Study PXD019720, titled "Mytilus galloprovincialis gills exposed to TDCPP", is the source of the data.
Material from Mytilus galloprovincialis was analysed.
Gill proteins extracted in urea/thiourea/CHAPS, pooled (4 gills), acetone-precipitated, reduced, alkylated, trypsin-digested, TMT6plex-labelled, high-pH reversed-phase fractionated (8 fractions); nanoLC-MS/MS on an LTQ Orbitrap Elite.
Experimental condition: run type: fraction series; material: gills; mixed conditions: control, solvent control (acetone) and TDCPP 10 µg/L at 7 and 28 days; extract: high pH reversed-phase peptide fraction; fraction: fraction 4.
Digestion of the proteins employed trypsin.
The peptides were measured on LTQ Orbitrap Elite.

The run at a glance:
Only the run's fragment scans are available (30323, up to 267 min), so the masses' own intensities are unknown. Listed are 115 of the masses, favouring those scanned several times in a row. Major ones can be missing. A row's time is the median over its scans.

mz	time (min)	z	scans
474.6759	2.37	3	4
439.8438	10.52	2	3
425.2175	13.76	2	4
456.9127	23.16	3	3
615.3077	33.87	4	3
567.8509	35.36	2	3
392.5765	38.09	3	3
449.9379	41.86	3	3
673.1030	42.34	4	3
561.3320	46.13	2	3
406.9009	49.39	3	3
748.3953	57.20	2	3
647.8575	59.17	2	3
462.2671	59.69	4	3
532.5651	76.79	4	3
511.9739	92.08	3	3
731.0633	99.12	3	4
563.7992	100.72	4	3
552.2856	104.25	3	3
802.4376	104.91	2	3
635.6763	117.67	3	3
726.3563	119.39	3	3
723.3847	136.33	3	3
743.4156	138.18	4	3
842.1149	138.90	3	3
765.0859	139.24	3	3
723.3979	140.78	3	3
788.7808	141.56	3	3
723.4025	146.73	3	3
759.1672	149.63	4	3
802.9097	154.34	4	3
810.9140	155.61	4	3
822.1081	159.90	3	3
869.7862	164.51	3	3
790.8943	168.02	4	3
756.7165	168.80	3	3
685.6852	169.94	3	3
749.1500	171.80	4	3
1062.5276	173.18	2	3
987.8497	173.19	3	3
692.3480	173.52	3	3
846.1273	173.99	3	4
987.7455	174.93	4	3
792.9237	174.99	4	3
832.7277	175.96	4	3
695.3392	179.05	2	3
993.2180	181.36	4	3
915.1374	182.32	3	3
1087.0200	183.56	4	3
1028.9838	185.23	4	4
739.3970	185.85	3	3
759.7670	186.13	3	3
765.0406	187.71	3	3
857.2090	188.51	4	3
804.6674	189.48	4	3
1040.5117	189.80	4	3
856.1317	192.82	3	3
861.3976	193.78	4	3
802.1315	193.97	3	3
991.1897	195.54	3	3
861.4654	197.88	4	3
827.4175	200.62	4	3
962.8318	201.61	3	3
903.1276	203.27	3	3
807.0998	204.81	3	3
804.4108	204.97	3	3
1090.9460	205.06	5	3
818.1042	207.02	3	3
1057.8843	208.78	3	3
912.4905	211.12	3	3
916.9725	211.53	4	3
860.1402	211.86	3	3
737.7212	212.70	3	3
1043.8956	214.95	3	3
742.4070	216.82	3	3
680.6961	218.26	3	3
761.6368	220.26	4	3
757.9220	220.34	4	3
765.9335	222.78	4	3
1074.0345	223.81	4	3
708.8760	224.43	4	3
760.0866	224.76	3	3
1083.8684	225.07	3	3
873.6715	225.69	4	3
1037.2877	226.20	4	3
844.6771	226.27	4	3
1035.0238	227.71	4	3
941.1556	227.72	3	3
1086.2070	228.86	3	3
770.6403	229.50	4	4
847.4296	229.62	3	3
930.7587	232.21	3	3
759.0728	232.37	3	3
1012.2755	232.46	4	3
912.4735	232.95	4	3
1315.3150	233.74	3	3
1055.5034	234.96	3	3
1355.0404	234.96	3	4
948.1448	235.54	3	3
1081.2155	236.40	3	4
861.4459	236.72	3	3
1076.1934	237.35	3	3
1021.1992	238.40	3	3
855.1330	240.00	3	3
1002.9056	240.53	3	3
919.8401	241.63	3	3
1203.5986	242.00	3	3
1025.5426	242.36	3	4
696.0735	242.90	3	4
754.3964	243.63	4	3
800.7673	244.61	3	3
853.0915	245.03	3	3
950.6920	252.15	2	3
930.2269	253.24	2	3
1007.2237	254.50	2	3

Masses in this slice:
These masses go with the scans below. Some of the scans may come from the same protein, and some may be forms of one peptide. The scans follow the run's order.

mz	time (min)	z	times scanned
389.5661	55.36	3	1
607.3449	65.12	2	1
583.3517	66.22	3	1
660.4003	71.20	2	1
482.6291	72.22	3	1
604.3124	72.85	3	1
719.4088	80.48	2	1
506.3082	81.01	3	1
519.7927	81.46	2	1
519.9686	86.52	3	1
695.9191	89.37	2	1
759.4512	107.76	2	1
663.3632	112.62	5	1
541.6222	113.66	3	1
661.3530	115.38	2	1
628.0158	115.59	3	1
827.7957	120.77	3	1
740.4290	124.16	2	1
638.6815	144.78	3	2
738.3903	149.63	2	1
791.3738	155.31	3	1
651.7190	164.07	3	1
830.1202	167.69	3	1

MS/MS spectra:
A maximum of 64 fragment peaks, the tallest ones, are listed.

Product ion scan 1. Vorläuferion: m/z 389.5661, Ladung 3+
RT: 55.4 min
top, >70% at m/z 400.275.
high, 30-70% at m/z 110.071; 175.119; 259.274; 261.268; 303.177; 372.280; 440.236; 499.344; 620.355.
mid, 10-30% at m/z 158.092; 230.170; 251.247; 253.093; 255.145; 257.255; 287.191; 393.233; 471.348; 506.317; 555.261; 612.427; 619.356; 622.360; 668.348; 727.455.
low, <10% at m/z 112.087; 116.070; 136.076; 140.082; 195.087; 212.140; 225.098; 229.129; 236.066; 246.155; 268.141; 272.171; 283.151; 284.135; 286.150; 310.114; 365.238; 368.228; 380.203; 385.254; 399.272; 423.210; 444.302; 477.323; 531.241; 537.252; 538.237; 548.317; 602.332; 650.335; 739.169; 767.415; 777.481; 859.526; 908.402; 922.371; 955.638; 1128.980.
First choice: [TMT6plex]-GLVLDHGAR (0.99)
Protein: T-complex protein 1 subunit zeta (MGAL_10B007667, A0A8B6F9J1)
Explained peaks:
- 400.275: b2
- 499.344: b3
- 110.071: imm(H)
- 303.177: y3
- 440.236: y4
- 372.280: a2
- 175.119: y1
- 555.261: y5
- 287.191: b1
- 471.348: a3
- 727.455: b5
- 230.170: intact tag
- 668.348: y6
- 253.093: internal DH
- 158.092: y1-17
- 612.427: b4
- 423.210: y4-17
- 195.087: internal HG
- 225.098: internal DH-28
- 112.087: imm(R-17)
- 767.415: y7
- 246.155: y2
- 286.150: y3-17
- 537.252: y5-18
- 229.129: y2-17
- 538.237: y5-17
- 310.114: internal DHG
- 650.335: y6-18

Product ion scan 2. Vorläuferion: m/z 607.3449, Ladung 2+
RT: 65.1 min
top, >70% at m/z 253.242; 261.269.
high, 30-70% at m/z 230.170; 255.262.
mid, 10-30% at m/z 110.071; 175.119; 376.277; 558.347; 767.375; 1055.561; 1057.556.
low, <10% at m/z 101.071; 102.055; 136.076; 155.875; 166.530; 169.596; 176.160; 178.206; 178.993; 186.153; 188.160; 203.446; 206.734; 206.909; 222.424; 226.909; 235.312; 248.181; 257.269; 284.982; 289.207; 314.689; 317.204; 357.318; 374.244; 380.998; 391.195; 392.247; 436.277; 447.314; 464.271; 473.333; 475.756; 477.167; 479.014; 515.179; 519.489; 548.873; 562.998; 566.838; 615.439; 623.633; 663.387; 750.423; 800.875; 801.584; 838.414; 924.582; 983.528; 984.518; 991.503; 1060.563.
First choice: [TMT6plex]-SFSSEAK[TMT6plex] (0.50)
Protein: non-specific serine/threonine protein kinase (MGAL_10B084337, A0A8B6G9B6), if the peptide is right
Explained peaks:
- 230.170: intact tag
- 558.347: y3-18
- 767.375: b5
- 376.277: y1
- 464.271: b2
- 750.423: y5
- 317.204: b1
- 436.277: a2
- 663.387: y4
- 838.414: b6
- 102.055: imm(E)
- 447.314: y2
- 289.207: a1

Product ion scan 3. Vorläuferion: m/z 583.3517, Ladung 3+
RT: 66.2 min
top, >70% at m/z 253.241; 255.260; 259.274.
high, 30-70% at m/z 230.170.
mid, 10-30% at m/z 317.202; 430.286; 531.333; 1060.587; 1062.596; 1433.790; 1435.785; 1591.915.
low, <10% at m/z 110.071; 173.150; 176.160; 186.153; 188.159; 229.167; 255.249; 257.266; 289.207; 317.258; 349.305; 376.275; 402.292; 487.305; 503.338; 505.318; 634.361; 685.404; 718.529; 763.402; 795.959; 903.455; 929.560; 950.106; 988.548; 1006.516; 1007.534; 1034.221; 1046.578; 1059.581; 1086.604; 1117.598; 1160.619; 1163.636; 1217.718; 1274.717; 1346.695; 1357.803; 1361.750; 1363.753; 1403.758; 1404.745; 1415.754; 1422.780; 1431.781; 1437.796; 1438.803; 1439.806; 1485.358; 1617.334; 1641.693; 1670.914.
First choice: [TMT6plex]-SITPK[TMT6plex]EEEK[TMT6plex] (0.90)
Protein: ATP synthase subunit b (MGAL_10B016461, A0A8B6GFA2)
Explained peaks:
- 230.170: intact tag
- 531.333: b3
- 317.202: b1
- 430.286: b2
- 1217.718: y6
- 376.275: y1
- 763.402: y4
- 505.318: y2
- 289.207: a1
- 402.292: a2
- 634.361: y3
- 503.338: a3
- 487.305: y2-18

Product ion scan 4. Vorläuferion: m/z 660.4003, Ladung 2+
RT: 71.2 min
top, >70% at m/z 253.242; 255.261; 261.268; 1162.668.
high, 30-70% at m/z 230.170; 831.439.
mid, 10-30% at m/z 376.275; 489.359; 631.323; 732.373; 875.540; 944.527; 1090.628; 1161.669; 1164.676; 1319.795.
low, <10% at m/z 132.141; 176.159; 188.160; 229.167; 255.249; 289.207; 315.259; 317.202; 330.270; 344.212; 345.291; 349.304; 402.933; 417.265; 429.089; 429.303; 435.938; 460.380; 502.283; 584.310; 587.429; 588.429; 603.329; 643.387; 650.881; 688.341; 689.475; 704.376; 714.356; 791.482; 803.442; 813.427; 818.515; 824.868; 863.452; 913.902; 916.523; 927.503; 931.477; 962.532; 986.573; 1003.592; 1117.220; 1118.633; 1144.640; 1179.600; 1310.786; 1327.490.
First choice: [TMT6plex]-SQGETVLK[TMT6plex] (0.99)
Protein: Golgin subfamily B member 1 (MGAL_10B045670, A0A8B6HSS0)
Explained peaks:
- 230.170: intact tag
- 831.439: b6
- 732.373: b5
- 376.275: y1
- 489.359: y2
- 631.323: b4
- 875.540: y6
- 944.527: b7
- 1319.795: parent
- 317.202: b1
- 603.329: a4
- 1003.592: y7
- 689.475: y4
- 588.429: y3
- 289.207: a1
- 502.283: b3
- 813.427: b6-18
- 704.376: a5
- 803.442: a6
- 916.523: a7
- 417.265: a2
- 986.573: y7-17
- 927.503: b7-17
- 714.356: b5-18
- 818.515: y5

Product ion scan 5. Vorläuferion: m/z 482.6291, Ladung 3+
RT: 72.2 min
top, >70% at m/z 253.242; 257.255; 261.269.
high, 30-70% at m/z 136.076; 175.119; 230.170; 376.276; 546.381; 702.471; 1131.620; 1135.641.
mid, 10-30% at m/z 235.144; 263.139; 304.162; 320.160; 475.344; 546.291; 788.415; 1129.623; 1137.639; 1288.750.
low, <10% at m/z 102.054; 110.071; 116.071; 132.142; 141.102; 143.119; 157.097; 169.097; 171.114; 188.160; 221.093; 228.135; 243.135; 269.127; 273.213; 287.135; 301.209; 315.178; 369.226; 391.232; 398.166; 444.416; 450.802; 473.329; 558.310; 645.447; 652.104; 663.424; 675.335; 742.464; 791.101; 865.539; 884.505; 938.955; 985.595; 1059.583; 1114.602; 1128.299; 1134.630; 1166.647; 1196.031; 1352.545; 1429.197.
First choice: [TMT6plex]-AK[TMT6plex]IELEER (0.90)
Protein: Golgin subfamily B member 1 (MGAL_10B045670, A0A8B6HSS0)
Explained peaks:
- 230.170: intact tag
- 175.119: y1
- 304.162: y2
- 546.291: y4
- 788.415: y6
- 675.335: y5
- 102.054: imm(E)
- 301.209: b1
- 450.802: b4(2+)
- 273.213: a1
- 287.135: y2-17

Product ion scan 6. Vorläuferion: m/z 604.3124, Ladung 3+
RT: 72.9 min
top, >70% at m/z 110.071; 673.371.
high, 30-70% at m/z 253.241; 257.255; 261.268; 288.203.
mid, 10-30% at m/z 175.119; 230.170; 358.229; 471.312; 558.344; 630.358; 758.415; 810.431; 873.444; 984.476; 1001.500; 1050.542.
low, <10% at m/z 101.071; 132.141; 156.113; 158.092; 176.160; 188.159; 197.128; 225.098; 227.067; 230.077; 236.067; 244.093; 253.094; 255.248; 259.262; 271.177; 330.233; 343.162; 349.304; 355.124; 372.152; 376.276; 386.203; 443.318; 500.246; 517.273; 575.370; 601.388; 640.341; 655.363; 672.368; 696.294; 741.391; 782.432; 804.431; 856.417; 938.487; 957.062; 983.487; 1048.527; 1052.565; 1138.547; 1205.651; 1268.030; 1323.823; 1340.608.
First choice: [TMT6plex]-QISDHQDQINDLR (0.99)
Protein: Golgin subfamily B member 1 (MGAL_10B045670, A0A8B6HSS0)
Explained peaks:
- 673.371: b4
- 110.071: imm(H)
- 288.203: y2
- 873.444: y7
- 230.170: intact tag
- 175.119: y1
- 358.229: b1
- 758.415: y6
- 1001.500: y8
- 810.431: b5
- 984.476: y8-17
- 558.344: b3
- 471.312: b2
- 630.358: y5
- 244.093: internal QD
- 782.432: a5
- 741.391: y6-17
- 271.177: y2-17
- 517.273: y4
- 101.071: imm(Q)
- 443.318: a2
- 330.233: a1
- 158.092: y1-17
- 225.098: internal DH-28
- 230.077: internal ND
- 343.162: internal IND
- 1340.608: y11
- 983.487: y8-18
- 372.152: internal QDQ
- 655.363: b4-18
- 856.417: y7-17
- 500.246: y4-17
- 386.203: y3-17
- 253.094: internal DH
- 938.487: b6

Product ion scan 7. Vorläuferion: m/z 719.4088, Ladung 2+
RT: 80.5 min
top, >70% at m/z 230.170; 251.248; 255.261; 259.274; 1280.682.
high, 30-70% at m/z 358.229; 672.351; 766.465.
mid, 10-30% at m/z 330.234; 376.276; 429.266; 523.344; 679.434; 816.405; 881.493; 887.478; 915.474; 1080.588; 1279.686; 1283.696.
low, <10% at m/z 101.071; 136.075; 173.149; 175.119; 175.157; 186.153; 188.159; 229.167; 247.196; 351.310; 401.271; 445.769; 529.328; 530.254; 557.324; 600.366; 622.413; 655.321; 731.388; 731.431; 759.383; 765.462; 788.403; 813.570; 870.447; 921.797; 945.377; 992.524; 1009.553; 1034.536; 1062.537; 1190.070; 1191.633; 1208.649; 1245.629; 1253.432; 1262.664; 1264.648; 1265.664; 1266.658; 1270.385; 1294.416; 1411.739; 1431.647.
First choice: [TMT6plex]-QAQDSGVFK[TMT6plex] (0.99)
Protein: Acetyl-CoA acyltransferase 2 (MGAL_10B023465, A0A8B6C5G7)
Explained peaks:
- 230.170: intact tag
- 672.351: b4
- 358.229: b1
- 766.465: y5
- 523.344: y2
- 1080.588: y8
- 816.405: b6
- 887.478: a7
- 330.234: a1
- 376.276: y1
- 881.493: y6
- 915.474: b7
- 429.266: b2
- 679.434: y4
- 1062.537: b8
- 557.324: b3
- 759.383: b5
- 1009.553: y7
- 622.413: y3
- 529.328: a3
- 401.271: a2
- 992.524: y7-17
- 655.321: b4-17
- 731.388: a5
- 101.071: imm(Q)

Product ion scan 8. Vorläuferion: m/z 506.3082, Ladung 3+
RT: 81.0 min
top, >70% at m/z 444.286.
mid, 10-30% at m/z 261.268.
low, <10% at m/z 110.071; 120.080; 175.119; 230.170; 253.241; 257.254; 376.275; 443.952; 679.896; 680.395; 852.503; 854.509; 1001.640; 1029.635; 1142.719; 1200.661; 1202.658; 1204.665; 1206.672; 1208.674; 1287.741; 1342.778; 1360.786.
First choice: [TMT6plex]-ALK[TMT6plex]EELAER (0.90)
Protein: Golgin subfamily B member 1 (MGAL_10B045670, A0A8B6HSS0)
Explained peaks:
- 230.170: intact tag
- 175.119: y1
- 1029.635: b5
- 1142.719: b6
- 1342.778: b8
- 1001.640: a5

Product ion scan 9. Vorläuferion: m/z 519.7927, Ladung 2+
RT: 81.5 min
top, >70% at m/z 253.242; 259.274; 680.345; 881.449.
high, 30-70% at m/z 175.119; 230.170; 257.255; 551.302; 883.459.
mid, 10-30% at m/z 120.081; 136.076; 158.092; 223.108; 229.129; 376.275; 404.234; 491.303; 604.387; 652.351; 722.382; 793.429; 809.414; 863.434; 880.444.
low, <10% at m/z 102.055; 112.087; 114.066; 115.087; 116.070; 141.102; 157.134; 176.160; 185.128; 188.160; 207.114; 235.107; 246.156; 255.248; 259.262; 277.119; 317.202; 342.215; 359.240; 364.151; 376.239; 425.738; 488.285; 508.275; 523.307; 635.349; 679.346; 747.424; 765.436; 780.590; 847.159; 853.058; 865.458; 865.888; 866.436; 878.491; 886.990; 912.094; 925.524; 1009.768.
First choice: [TMT6plex]-SSFELAR (0.99)
Protein: Methyltransferase type 11 domain-containing protein (MGAL_10B059621, A0A8B6DTX8)
Explained peaks:
- 680.345: b4
- 175.119: y1
- 230.170: intact tag
- 551.302: b3
- 652.351: a4
- 793.429: b5
- 158.092: y1-17
- 404.234: b2
- 722.382: y6
- 120.081: imm(F)
- 229.129: y2-17
- 359.240: y3
- 523.307: a3
- 364.151: internal SFE
- 765.436: a5
- 102.055: imm(E)
- 112.087: imm(R-17)
- 317.202: b1
- 246.156: y2
- 635.349: y5
- 488.285: y4
- 342.215: y3-17
- 376.239: a2

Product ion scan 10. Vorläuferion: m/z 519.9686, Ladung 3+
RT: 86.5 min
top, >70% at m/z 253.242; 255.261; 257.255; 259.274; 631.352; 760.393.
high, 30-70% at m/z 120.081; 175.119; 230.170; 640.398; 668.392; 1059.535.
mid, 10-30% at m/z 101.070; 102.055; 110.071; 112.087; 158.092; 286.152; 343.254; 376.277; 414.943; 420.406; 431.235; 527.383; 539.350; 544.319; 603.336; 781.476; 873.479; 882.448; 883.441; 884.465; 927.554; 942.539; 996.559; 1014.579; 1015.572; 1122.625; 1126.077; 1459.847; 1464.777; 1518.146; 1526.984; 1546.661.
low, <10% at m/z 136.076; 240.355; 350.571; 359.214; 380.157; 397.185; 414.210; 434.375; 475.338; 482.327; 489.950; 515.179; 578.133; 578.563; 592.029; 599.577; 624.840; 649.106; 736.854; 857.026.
First choice: [TMT6plex]-LRGEIESLQQR (0.99)
Protein: Golgin subfamily B member 1 (MGAL_10B045670, A0A8B6HSS0)
Explained peaks:
- 631.352: y5
- 760.393: y6
- 668.392: b4-17
- 175.119: y1
- 230.170: intact tag
- 1059.535: y9
- 102.055: imm(E)
- 873.479: y7
- 539.350: b3-17
- 101.070: imm(Q)
- 286.152: y2-17
- 544.319: y4
- 1014.579: b7
- 996.559: b7-18
- 112.087: imm(R-17)
- 927.554: b6
- 431.235: y3
- 343.254: b1
- 158.092: y1-17
- 781.476: b5-17
- 482.327: b2-17
- 414.210: y3-17

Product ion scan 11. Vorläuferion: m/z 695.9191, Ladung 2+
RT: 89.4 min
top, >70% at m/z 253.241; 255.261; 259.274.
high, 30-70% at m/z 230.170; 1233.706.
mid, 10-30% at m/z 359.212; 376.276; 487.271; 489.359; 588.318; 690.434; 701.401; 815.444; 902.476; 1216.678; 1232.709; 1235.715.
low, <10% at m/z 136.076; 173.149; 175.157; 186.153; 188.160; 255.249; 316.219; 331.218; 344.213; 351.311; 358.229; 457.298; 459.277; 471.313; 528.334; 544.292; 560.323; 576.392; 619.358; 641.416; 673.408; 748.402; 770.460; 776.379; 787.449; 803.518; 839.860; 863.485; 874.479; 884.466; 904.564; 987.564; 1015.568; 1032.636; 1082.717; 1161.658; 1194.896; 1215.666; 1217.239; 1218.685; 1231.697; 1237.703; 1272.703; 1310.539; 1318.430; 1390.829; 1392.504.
First choice: [TMT6plex]-EQTINSLK[TMT6plex] (0.99)
Protein: Golgin subfamily B member 1 (MGAL_10B045670, A0A8B6HSS0)
Explained peaks:
- 230.170: intact tag
- 376.276: y1
- 690.434: y4
- 588.318: b3
- 487.271: b2
- 815.444: b5
- 359.212: b1
- 902.476: b6
- 701.401: b4
- 489.359: y2
- 576.392: y3
- 904.564: y6
- 331.218: a1
- 673.408: y4-17
- 1390.829: parent
- 459.277: a2
- 560.323: a3
- 803.518: y5
- 874.479: a6
- 1015.568: b7
- 987.564: a7
- 884.466: b6-18
- 787.449: a5

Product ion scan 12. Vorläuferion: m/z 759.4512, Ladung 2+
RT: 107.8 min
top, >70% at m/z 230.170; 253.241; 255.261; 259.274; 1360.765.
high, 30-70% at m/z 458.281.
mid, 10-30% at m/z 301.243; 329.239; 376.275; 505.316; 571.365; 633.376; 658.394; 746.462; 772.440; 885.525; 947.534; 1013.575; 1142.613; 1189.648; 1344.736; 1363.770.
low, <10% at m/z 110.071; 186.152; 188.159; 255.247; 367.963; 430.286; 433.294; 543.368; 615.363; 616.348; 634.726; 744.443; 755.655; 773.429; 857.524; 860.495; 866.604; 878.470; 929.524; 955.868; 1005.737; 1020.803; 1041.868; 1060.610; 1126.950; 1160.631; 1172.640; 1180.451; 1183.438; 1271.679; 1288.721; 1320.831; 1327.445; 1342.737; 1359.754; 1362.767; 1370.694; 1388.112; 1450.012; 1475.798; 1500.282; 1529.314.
First choice: [TMT6plex]-VELSNIQEK[TMT6plex] (0.99)
Protein: Golgin subfamily B member 1 (MGAL_10B045670, A0A8B6HSS0)
Explained peaks:
- 230.170: intact tag
- 458.281: b2
- 772.440: b5
- 885.525: b6
- 376.275: y1
- 329.239: b1
- 947.534: y6
- 571.365: b3
- 633.376: y3
- 301.243: a1
- 1013.575: b7
- 1142.613: b8
- 658.394: b4
- 1189.648: y8
- 505.316: y2
- 746.462: y4
- 1060.610: y7
- 430.286: a2
- 857.524: a6
- 744.443: a5
- 860.495: y5
- 616.348: y3-17
- 543.368: a3
- 1172.640: y8-17
- 615.363: y3-18
- 929.524: y6-18

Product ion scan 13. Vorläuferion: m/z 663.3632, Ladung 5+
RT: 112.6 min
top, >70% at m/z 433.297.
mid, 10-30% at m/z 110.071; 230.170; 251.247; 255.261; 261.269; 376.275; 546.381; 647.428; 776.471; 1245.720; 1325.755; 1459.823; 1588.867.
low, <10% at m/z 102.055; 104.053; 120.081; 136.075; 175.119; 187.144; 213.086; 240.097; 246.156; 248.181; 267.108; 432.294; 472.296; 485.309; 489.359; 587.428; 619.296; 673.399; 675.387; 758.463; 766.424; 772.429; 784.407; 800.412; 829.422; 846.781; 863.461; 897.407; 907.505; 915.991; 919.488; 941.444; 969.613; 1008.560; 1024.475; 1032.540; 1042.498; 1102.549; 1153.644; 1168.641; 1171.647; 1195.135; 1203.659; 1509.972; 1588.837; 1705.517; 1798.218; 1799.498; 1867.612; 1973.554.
First choice: [TMT6plex]-K[TMT6plex]GPEVFEVDEHPRPQTTMETLGK[TMT6plex] (0.99)
Protein: Acetyl-CoA acyltransferase 2 (MGAL_10B023465, A0A8B6C5G7)
Explained peaks:
- 433.297: y2
- 546.381: y3
- 230.170: intact tag
- 647.428: y4
- 376.275: y1
- 110.071: imm(H)
- 1588.867: b10
- 1459.823: b9
- 776.471: y5
- 1245.720: b7
- 102.055: imm(E)
- 104.053: imm(M)
- 863.461: b11(2+)
- 120.081: imm(F)
- 758.463: y5-18
- 907.505: y6
- 267.108: internal EH
- 1195.135: b17-17(2+)
- 587.428: b1
- 969.613: b5
- 1008.560: y7
- 485.309: b5(2+)

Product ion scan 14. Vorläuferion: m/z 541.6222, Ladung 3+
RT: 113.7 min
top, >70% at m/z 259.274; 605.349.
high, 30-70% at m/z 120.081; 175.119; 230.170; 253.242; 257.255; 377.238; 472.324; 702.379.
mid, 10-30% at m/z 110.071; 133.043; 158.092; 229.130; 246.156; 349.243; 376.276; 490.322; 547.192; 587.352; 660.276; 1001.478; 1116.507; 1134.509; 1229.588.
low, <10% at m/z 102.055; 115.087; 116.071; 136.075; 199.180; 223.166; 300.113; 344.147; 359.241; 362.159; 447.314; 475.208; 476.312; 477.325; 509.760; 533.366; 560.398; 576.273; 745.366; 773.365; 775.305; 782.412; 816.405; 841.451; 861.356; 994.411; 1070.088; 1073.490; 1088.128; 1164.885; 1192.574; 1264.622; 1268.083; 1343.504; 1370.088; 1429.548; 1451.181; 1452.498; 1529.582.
First choice: [TMT6plex]-FIDC[Carbamidomethyl]RDDLIAR (0.99)
Protein: Lysophosphatidic acid phosphatase type 6 (MGAL_10B025704, A0A8B6HA94)
Explained peaks:
- 605.349: b3
- 175.119: y1
- 472.324: y4
- 702.379: y6
- 230.170: intact tag
- 377.238: b1
- 120.081: imm(F)
- 547.192: internal DC[Carbamidomethyl]RD
- 1116.507: y9-17
- 587.352: y5
- 246.156: y2
- 158.092: y1-17
- 490.322: b2
- 1134.509: b7-17
- 1229.588: y10-17
- 349.243: a1
- 229.130: y2-17
- 1001.478: y8-17
- 133.043: imm(C(cam))
- 359.241: y3
- 841.451: y7-17
- 344.147: internal DDL
- 509.760: y8(2+)
- 1264.622: b8
- 576.273: b7(2+)

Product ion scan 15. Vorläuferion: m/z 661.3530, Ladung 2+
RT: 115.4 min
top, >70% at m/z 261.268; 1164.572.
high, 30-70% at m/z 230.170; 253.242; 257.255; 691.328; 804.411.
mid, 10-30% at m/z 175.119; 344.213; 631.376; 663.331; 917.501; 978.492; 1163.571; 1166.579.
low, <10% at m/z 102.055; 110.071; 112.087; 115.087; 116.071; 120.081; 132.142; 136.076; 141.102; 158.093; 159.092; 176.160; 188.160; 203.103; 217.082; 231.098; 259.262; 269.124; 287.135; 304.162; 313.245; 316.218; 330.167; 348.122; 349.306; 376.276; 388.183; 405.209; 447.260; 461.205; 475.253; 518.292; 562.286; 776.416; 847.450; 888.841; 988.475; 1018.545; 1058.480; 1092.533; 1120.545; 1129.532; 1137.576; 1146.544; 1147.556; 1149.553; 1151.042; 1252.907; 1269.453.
First choice: [TMT6plex]-NMSELLTER (0.99)
Protein: Band 7 domain-containing protein (MGAL_10B022044, A0A8B6CWV3)
Explained peaks:
- 691.328: b4
- 804.411: b5
- 230.170: intact tag
- 175.119: y1
- 663.331: a4
- 917.501: b6
- 978.492: y8
- 344.213: b1
- 631.376: y5
- 847.450: y7
- 158.093: y1-17
- 562.286: b3
- 776.416: a5
- 475.253: b2
- 348.122: internal MSE
- 304.162: y2
- 447.260: a2
- 518.292: y4
- 316.218: a1
- 1018.545: b7
- 388.183: y3-17
- 102.055: imm(E)
- 287.135: y2-17
- 461.205: internal MSEL
- 405.209: y3
- 112.087: imm(R-17)
- 330.167: internal SEL

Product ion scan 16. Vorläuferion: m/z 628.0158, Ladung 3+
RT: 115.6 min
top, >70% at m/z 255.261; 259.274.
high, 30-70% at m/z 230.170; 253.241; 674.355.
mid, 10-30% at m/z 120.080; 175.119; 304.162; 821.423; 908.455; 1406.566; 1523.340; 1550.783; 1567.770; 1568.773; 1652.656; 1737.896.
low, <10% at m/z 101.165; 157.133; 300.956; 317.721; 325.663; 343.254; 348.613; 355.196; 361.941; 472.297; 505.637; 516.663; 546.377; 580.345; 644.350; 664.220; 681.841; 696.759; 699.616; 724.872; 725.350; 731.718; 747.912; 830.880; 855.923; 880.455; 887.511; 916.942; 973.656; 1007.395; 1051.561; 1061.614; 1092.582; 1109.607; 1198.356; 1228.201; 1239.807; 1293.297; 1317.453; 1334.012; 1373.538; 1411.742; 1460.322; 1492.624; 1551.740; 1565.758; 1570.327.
First choice: [TMT6plex]-LESDFSIAK[TMT6plex]EER (0.99)
Protein: Golgin subfamily B member 1 (MGAL_10B045670, A0A8B6HSS0)
Explained peaks:
- 674.355: b4
- 230.170: intact tag
- 175.119: y1
- 120.080: imm(F)
- 304.162: y2
- 908.455: b6
- 821.423: b5
- 1092.582: b8
- 1061.614: y7
- 343.254: b1
- 880.455: a6
- 472.297: b2

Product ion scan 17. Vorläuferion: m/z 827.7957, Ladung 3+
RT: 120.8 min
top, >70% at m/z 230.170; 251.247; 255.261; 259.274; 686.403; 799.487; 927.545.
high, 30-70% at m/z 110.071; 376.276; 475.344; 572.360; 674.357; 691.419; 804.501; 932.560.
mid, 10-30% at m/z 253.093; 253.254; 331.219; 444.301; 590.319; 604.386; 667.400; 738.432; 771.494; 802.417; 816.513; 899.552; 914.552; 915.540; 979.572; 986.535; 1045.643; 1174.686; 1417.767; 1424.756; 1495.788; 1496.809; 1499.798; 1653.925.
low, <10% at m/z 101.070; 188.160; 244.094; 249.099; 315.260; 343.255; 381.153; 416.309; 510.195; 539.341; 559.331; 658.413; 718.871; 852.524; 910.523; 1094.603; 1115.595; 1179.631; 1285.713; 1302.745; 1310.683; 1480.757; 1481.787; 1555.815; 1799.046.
First choice: [TMT6plex]-TIQNLQHDQEIQLSEVK[TMT6plex] (0.99)
Protein: Golgin subfamily B member 1 (MGAL_10B045670, A0A8B6HSS0)
Explained peaks:
- 927.545: b6
- 230.170: intact tag
- 686.403: b4
- 799.487: b5
- 691.419: y4
- 376.276: y1
- 110.071: imm(H)
- 932.560: y6
- 804.501: y5
- 572.360: b3
- 475.344: y2
- 771.494: a5
- 1045.643: y7
- 604.386: y3
- 444.301: b2
- 1417.767: y10
- 915.540: y6-17
- 899.552: a6
- 253.093: internal HD
- 331.219: b1
- 1174.686: y8
- 590.319: b8(2+)
- 914.552: y6-18
- 1179.631: b8
- 1285.713: y9-17
- 1302.745: y9
- 910.523: b6-17
- 381.153: internal QHD
- 510.195: internal HDQE
- 101.070: imm(Q)
- 718.871: b10(2+)
- 416.309: a2
- 244.094: internal DQ

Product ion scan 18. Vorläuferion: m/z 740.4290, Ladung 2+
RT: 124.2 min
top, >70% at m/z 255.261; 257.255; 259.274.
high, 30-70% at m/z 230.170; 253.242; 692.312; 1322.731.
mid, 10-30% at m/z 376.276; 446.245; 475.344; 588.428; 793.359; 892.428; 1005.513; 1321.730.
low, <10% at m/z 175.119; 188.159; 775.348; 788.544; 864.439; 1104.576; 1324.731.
First choice: [TMT6plex]-TDMDTVLVK[TMT6plex] (0.99)
Protein: T-complex protein 1 subunit zeta (MGAL_10B007667, A0A8B6F9J1)
Explained peaks:
- 230.170: intact tag
- 692.312: b4
- 1005.513: b7
- 892.428: b6
- 793.359: b5
- 376.276: y1
- 446.245: b2
- 475.344: y2
- 588.428: y3
- 864.439: a6
- 775.348: b5-18
- 788.544: y5
- 1104.576: b8

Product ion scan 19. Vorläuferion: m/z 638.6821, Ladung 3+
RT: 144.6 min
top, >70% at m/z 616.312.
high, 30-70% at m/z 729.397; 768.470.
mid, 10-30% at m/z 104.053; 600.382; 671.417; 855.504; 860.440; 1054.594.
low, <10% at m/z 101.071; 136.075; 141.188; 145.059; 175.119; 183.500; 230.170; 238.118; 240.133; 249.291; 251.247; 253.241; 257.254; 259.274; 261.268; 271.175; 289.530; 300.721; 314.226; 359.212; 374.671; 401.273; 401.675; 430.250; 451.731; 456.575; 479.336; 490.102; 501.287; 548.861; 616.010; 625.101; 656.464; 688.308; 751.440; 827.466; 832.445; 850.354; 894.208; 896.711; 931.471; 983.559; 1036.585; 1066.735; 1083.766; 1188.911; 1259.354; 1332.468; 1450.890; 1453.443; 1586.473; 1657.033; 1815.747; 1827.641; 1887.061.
First choice: [TMT6plex]-EAADIMAQSPAAIQLR (0.99)
Protein: Band 7 domain-containing protein (MGAL_10B022044, A0A8B6CWV3)
Explained peaks:
- 616.312: b4
- 729.397: b5
- 768.470: y7
- 860.440: b6
- 104.053: imm(M)
- 671.417: y6
- 855.504: y8
- 1054.594: y10
- 600.382: y5
- 931.471: b7
- 983.559: y9
- 101.071: imm(Q)
- 175.119: y1
- 1036.585: y10-18
- 240.133: internal PAA
- 230.170: intact tag
- 501.287: b3
- 751.440: y7-17
- 832.445: a6
- 430.250: b2
- 359.212: b1
- 271.175: y2-17

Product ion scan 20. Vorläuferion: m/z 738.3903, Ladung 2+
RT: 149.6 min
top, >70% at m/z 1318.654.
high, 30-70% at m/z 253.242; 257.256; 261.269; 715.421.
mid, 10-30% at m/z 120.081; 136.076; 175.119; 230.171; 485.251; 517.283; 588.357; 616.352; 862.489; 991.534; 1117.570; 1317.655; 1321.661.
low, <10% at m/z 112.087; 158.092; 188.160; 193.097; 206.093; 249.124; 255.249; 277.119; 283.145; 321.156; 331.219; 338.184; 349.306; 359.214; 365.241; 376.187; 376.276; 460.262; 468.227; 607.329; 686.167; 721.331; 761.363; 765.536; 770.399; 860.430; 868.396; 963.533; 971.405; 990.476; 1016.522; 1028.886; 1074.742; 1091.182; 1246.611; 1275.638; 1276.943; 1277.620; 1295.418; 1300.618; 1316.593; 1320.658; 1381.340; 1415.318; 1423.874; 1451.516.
First choice: [TMT6plex]-ETGVVFEFYR (0.99)
Protein: Dienelactone hydrolase domain-containing protein (MGAL_10B081397, A0A8B6H4D2)
Explained peaks:
- 715.421: b5
- 616.352: b4
- 230.171: intact tag
- 120.081: imm(F)
- 175.119: y1
- 1117.570: y9
- 136.076: imm(Y)
- 862.489: b6
- 991.534: b7
- 517.283: b3
- 485.251: y3
- 588.357: a4
- 1016.522: y8
- 761.363: y5
- 331.219: a1
- 321.156: y2-17
- 359.214: b1
- 860.430: y6
- 963.533: a7
- 468.227: y3-17
- 158.092: y1-17
- 460.262: b2
- 338.184: y2
- 376.187: internal VFE
- 112.087: imm(R-17)

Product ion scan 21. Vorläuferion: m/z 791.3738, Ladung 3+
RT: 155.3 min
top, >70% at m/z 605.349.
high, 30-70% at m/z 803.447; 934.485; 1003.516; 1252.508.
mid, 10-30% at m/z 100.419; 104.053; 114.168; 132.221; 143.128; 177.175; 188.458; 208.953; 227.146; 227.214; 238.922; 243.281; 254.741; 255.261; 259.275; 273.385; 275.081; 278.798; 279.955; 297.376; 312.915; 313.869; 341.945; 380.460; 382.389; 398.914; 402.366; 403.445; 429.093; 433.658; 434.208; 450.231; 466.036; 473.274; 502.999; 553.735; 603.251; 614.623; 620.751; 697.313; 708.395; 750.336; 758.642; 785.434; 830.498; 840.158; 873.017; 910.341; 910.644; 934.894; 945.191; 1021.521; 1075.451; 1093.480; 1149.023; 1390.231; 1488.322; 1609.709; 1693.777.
First choice: [TMT6plex]-IFDPTMSVC[Carbamidomethyl]NVENADSSTR (0.90)
Protein: Band 7 domain-containing protein (MGAL_10B022044, A0A8B6CWV3)
Explained peaks:
- 605.349: b3
- 934.485: b6
- 803.447: b5
- 1252.508: y11
- 1003.516: b7-18
- 750.336: y7
- 785.434: b5-18
- 450.231: y4
- 1021.521: b7
- 1075.451: y10-17
- 104.053: imm(M)

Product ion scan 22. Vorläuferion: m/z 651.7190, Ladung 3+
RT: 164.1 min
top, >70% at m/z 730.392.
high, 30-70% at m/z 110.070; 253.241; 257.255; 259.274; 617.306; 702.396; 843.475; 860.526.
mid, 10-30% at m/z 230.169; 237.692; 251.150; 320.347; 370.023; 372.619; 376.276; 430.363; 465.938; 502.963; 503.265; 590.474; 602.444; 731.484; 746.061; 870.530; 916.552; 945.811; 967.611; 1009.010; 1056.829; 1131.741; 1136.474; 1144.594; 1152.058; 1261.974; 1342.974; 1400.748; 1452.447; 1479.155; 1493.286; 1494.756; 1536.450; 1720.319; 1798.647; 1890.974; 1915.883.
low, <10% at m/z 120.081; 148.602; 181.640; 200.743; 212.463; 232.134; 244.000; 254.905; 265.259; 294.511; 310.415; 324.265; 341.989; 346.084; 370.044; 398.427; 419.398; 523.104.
First choice: [TMT6plex]-ASDNIIHIEELLK[TMT6plex] (0.99)
Protein: Conserved oligomeric Golgi complex subunit 7 (MGAL_10B034317, A0A8B6DQN1)
Explained peaks:
- 730.392: b5
- 617.306: b4
- 110.070: imm(H)
- 843.475: b6
- 702.396: a5
- 860.526: y5
- 230.169: intact tag
- 376.276: y1
- 503.265: b3
- 602.444: y3
- 731.484: y4

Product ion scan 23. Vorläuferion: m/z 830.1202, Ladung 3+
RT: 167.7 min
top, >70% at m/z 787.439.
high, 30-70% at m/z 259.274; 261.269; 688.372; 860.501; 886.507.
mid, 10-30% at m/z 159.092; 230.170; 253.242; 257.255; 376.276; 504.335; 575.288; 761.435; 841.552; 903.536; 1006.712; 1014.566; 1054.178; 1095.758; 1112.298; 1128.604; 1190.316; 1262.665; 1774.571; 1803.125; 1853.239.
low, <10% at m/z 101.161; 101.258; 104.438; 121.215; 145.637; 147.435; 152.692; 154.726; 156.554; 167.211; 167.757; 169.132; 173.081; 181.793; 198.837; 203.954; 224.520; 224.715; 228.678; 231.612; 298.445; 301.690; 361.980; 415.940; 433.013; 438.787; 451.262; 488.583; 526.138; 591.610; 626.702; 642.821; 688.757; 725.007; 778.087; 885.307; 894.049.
First choice: [TMT6plex]-ESELVVQNVNTWVQEQK[TMT6plex] (0.99)
Protein: Golgin subfamily B member 1 (MGAL_10B045670, A0A8B6HSS0)
Explained peaks:
- 787.439: b5
- 688.372: b4
- 886.507: b6
- 860.501: y5
- 1128.604: b8
- 761.435: y4
- 230.170: intact tag
- 575.288: b3
- 1014.566: b7
- 376.276: y1
- 159.092: imm(W)
- 504.335: y2

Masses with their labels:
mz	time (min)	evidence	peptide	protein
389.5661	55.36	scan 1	[TMT6plex]-GLVLDHGAR	T-complex protein 1 subunit zeta (A0A8B6F9J1)
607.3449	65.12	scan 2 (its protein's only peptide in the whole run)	[TMT6plex]-SFSSEAK[TMT6plex] (uncertain)	non-specific serine/threonine protein kinase (A0A8B6G9B6), if the peptide is right (rests on one peptide)
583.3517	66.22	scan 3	[TMT6plex]-SITPK[TMT6plex]EEEK[TMT6plex]	ATP synthase subunit b (A0A8B6GFA2)
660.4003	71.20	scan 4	[TMT6plex]-SQGETVLK[TMT6plex]	Golgin subfamily B member 1 (A0A8B6HSS0)
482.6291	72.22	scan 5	[TMT6plex]-AK[TMT6plex]IELEER	Golgin subfamily B member 1 (A0A8B6HSS0)
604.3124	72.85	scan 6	[TMT6plex]-QISDHQDQINDLR	Golgin subfamily B member 1 (A0A8B6HSS0)
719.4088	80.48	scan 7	[TMT6plex]-QAQDSGVFK[TMT6plex]	Acetyl-CoA acyltransferase 2 (A0A8B6C5G7)
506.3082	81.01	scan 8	[TMT6plex]-ALK[TMT6plex]EELAER	Golgin subfamily B member 1 (A0A8B6HSS0)
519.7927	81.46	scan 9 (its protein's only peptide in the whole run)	[TMT6plex]-SSFELAR	Methyltransferase type 11 domain-containing protein (A0A8B6DTX8) (rests on one peptide)
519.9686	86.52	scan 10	[TMT6plex]-LRGEIESLQQR	Golgin subfamily B member 1 (A0A8B6HSS0)
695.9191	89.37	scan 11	[TMT6plex]-EQTINSLK[TMT6plex]	Golgin subfamily B member 1 (A0A8B6HSS0)
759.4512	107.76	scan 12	[TMT6plex]-VELSNIQEK[TMT6plex]	Golgin subfamily B member 1 (A0A8B6HSS0)
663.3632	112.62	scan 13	[TMT6plex]-K[TMT6plex]GPEVFEVDEHPRPQTTMETLGK[TMT6plex]	Acetyl-CoA acyltransferase 2 (A0A8B6C5G7)
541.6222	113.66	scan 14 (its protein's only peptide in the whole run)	[TMT6plex]-FIDC[Carbamidomethyl]RDDLIAR	Lysophosphatidic acid phosphatase type 6 (A0A8B6HA94) (rests on one peptide)
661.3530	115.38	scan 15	[TMT6plex]-NMSELLTER	Band 7 domain-containing protein (A0A8B6CWV3)
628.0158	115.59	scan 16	[TMT6plex]-LESDFSIAK[TMT6plex]EER	Golgin subfamily B member 1 (A0A8B6HSS0)
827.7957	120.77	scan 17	[TMT6plex]-TIQNLQHDQEIQLSEVK[TMT6plex]	Golgin subfamily B member 1 (A0A8B6HSS0)
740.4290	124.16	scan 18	[TMT6plex]-TDMDTVLVK[TMT6plex]	T-complex protein 1 subunit zeta (A0A8B6F9J1)
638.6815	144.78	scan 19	[TMT6plex]-EAADIMAQSPAAIQLR	Band 7 domain-containing protein (A0A8B6CWV3)
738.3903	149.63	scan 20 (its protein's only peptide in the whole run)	[TMT6plex]-ETGVVFEFYR	Dienelactone hydrolase domain-containing protein (A0A8B6H4D2) (rests on one peptide)
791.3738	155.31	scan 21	[TMT6plex]-IFDPTMSVC[Carbamidomethyl]NVENADSSTR	Band 7 domain-containing protein (A0A8B6CWV3)
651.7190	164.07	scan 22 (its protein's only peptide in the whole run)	[TMT6plex]-ASDNIIHIEELLK[TMT6plex]	Conserved oligomeric Golgi complex subunit 7 (A0A8B6DQN1) (rests on one peptide)
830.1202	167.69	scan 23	[TMT6plex]-ESELVVQNVNTWVQEQK[TMT6plex]	Golgin subfamily B member 1 (A0A8B6HSS0)

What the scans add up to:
- Scans 1 and 18: 2 peptides of T-complex protein 1 subunit zeta (MGAL_10B007667, A0A8B6F9J1). These scans cover residues 200-217 of its 531 residues.
- Scans 4, 5, 6, 8, 10, 11, 12, 16, 17 and 23: 10 peptides of Golgin subfamily B member 1 (MGAL_10B045670, A0A8B6HSS0). These scans cover residues 633-640, 702-713, 1119-1135, 1424-1436, 1768-1778, 1781-1789, 1966-1974, 2023-2039, 2080-2087 and 2186-2193 of its 2281 residues.
- Scans 7 and 13: 2 peptides of Acetyl-CoA acyltransferase 2 (MGAL_10B023465, A0A8B6C5G7). These scans cover residues 195-203 and 215-237 of its 424 residues.
- Scans 15, 19 and 21: 3 peptides of Band 7 domain-containing protein (MGAL_10B022044, A0A8B6CWV3). These scans cover residues 111-129, 144-152 and 221-236 of its 267 residues.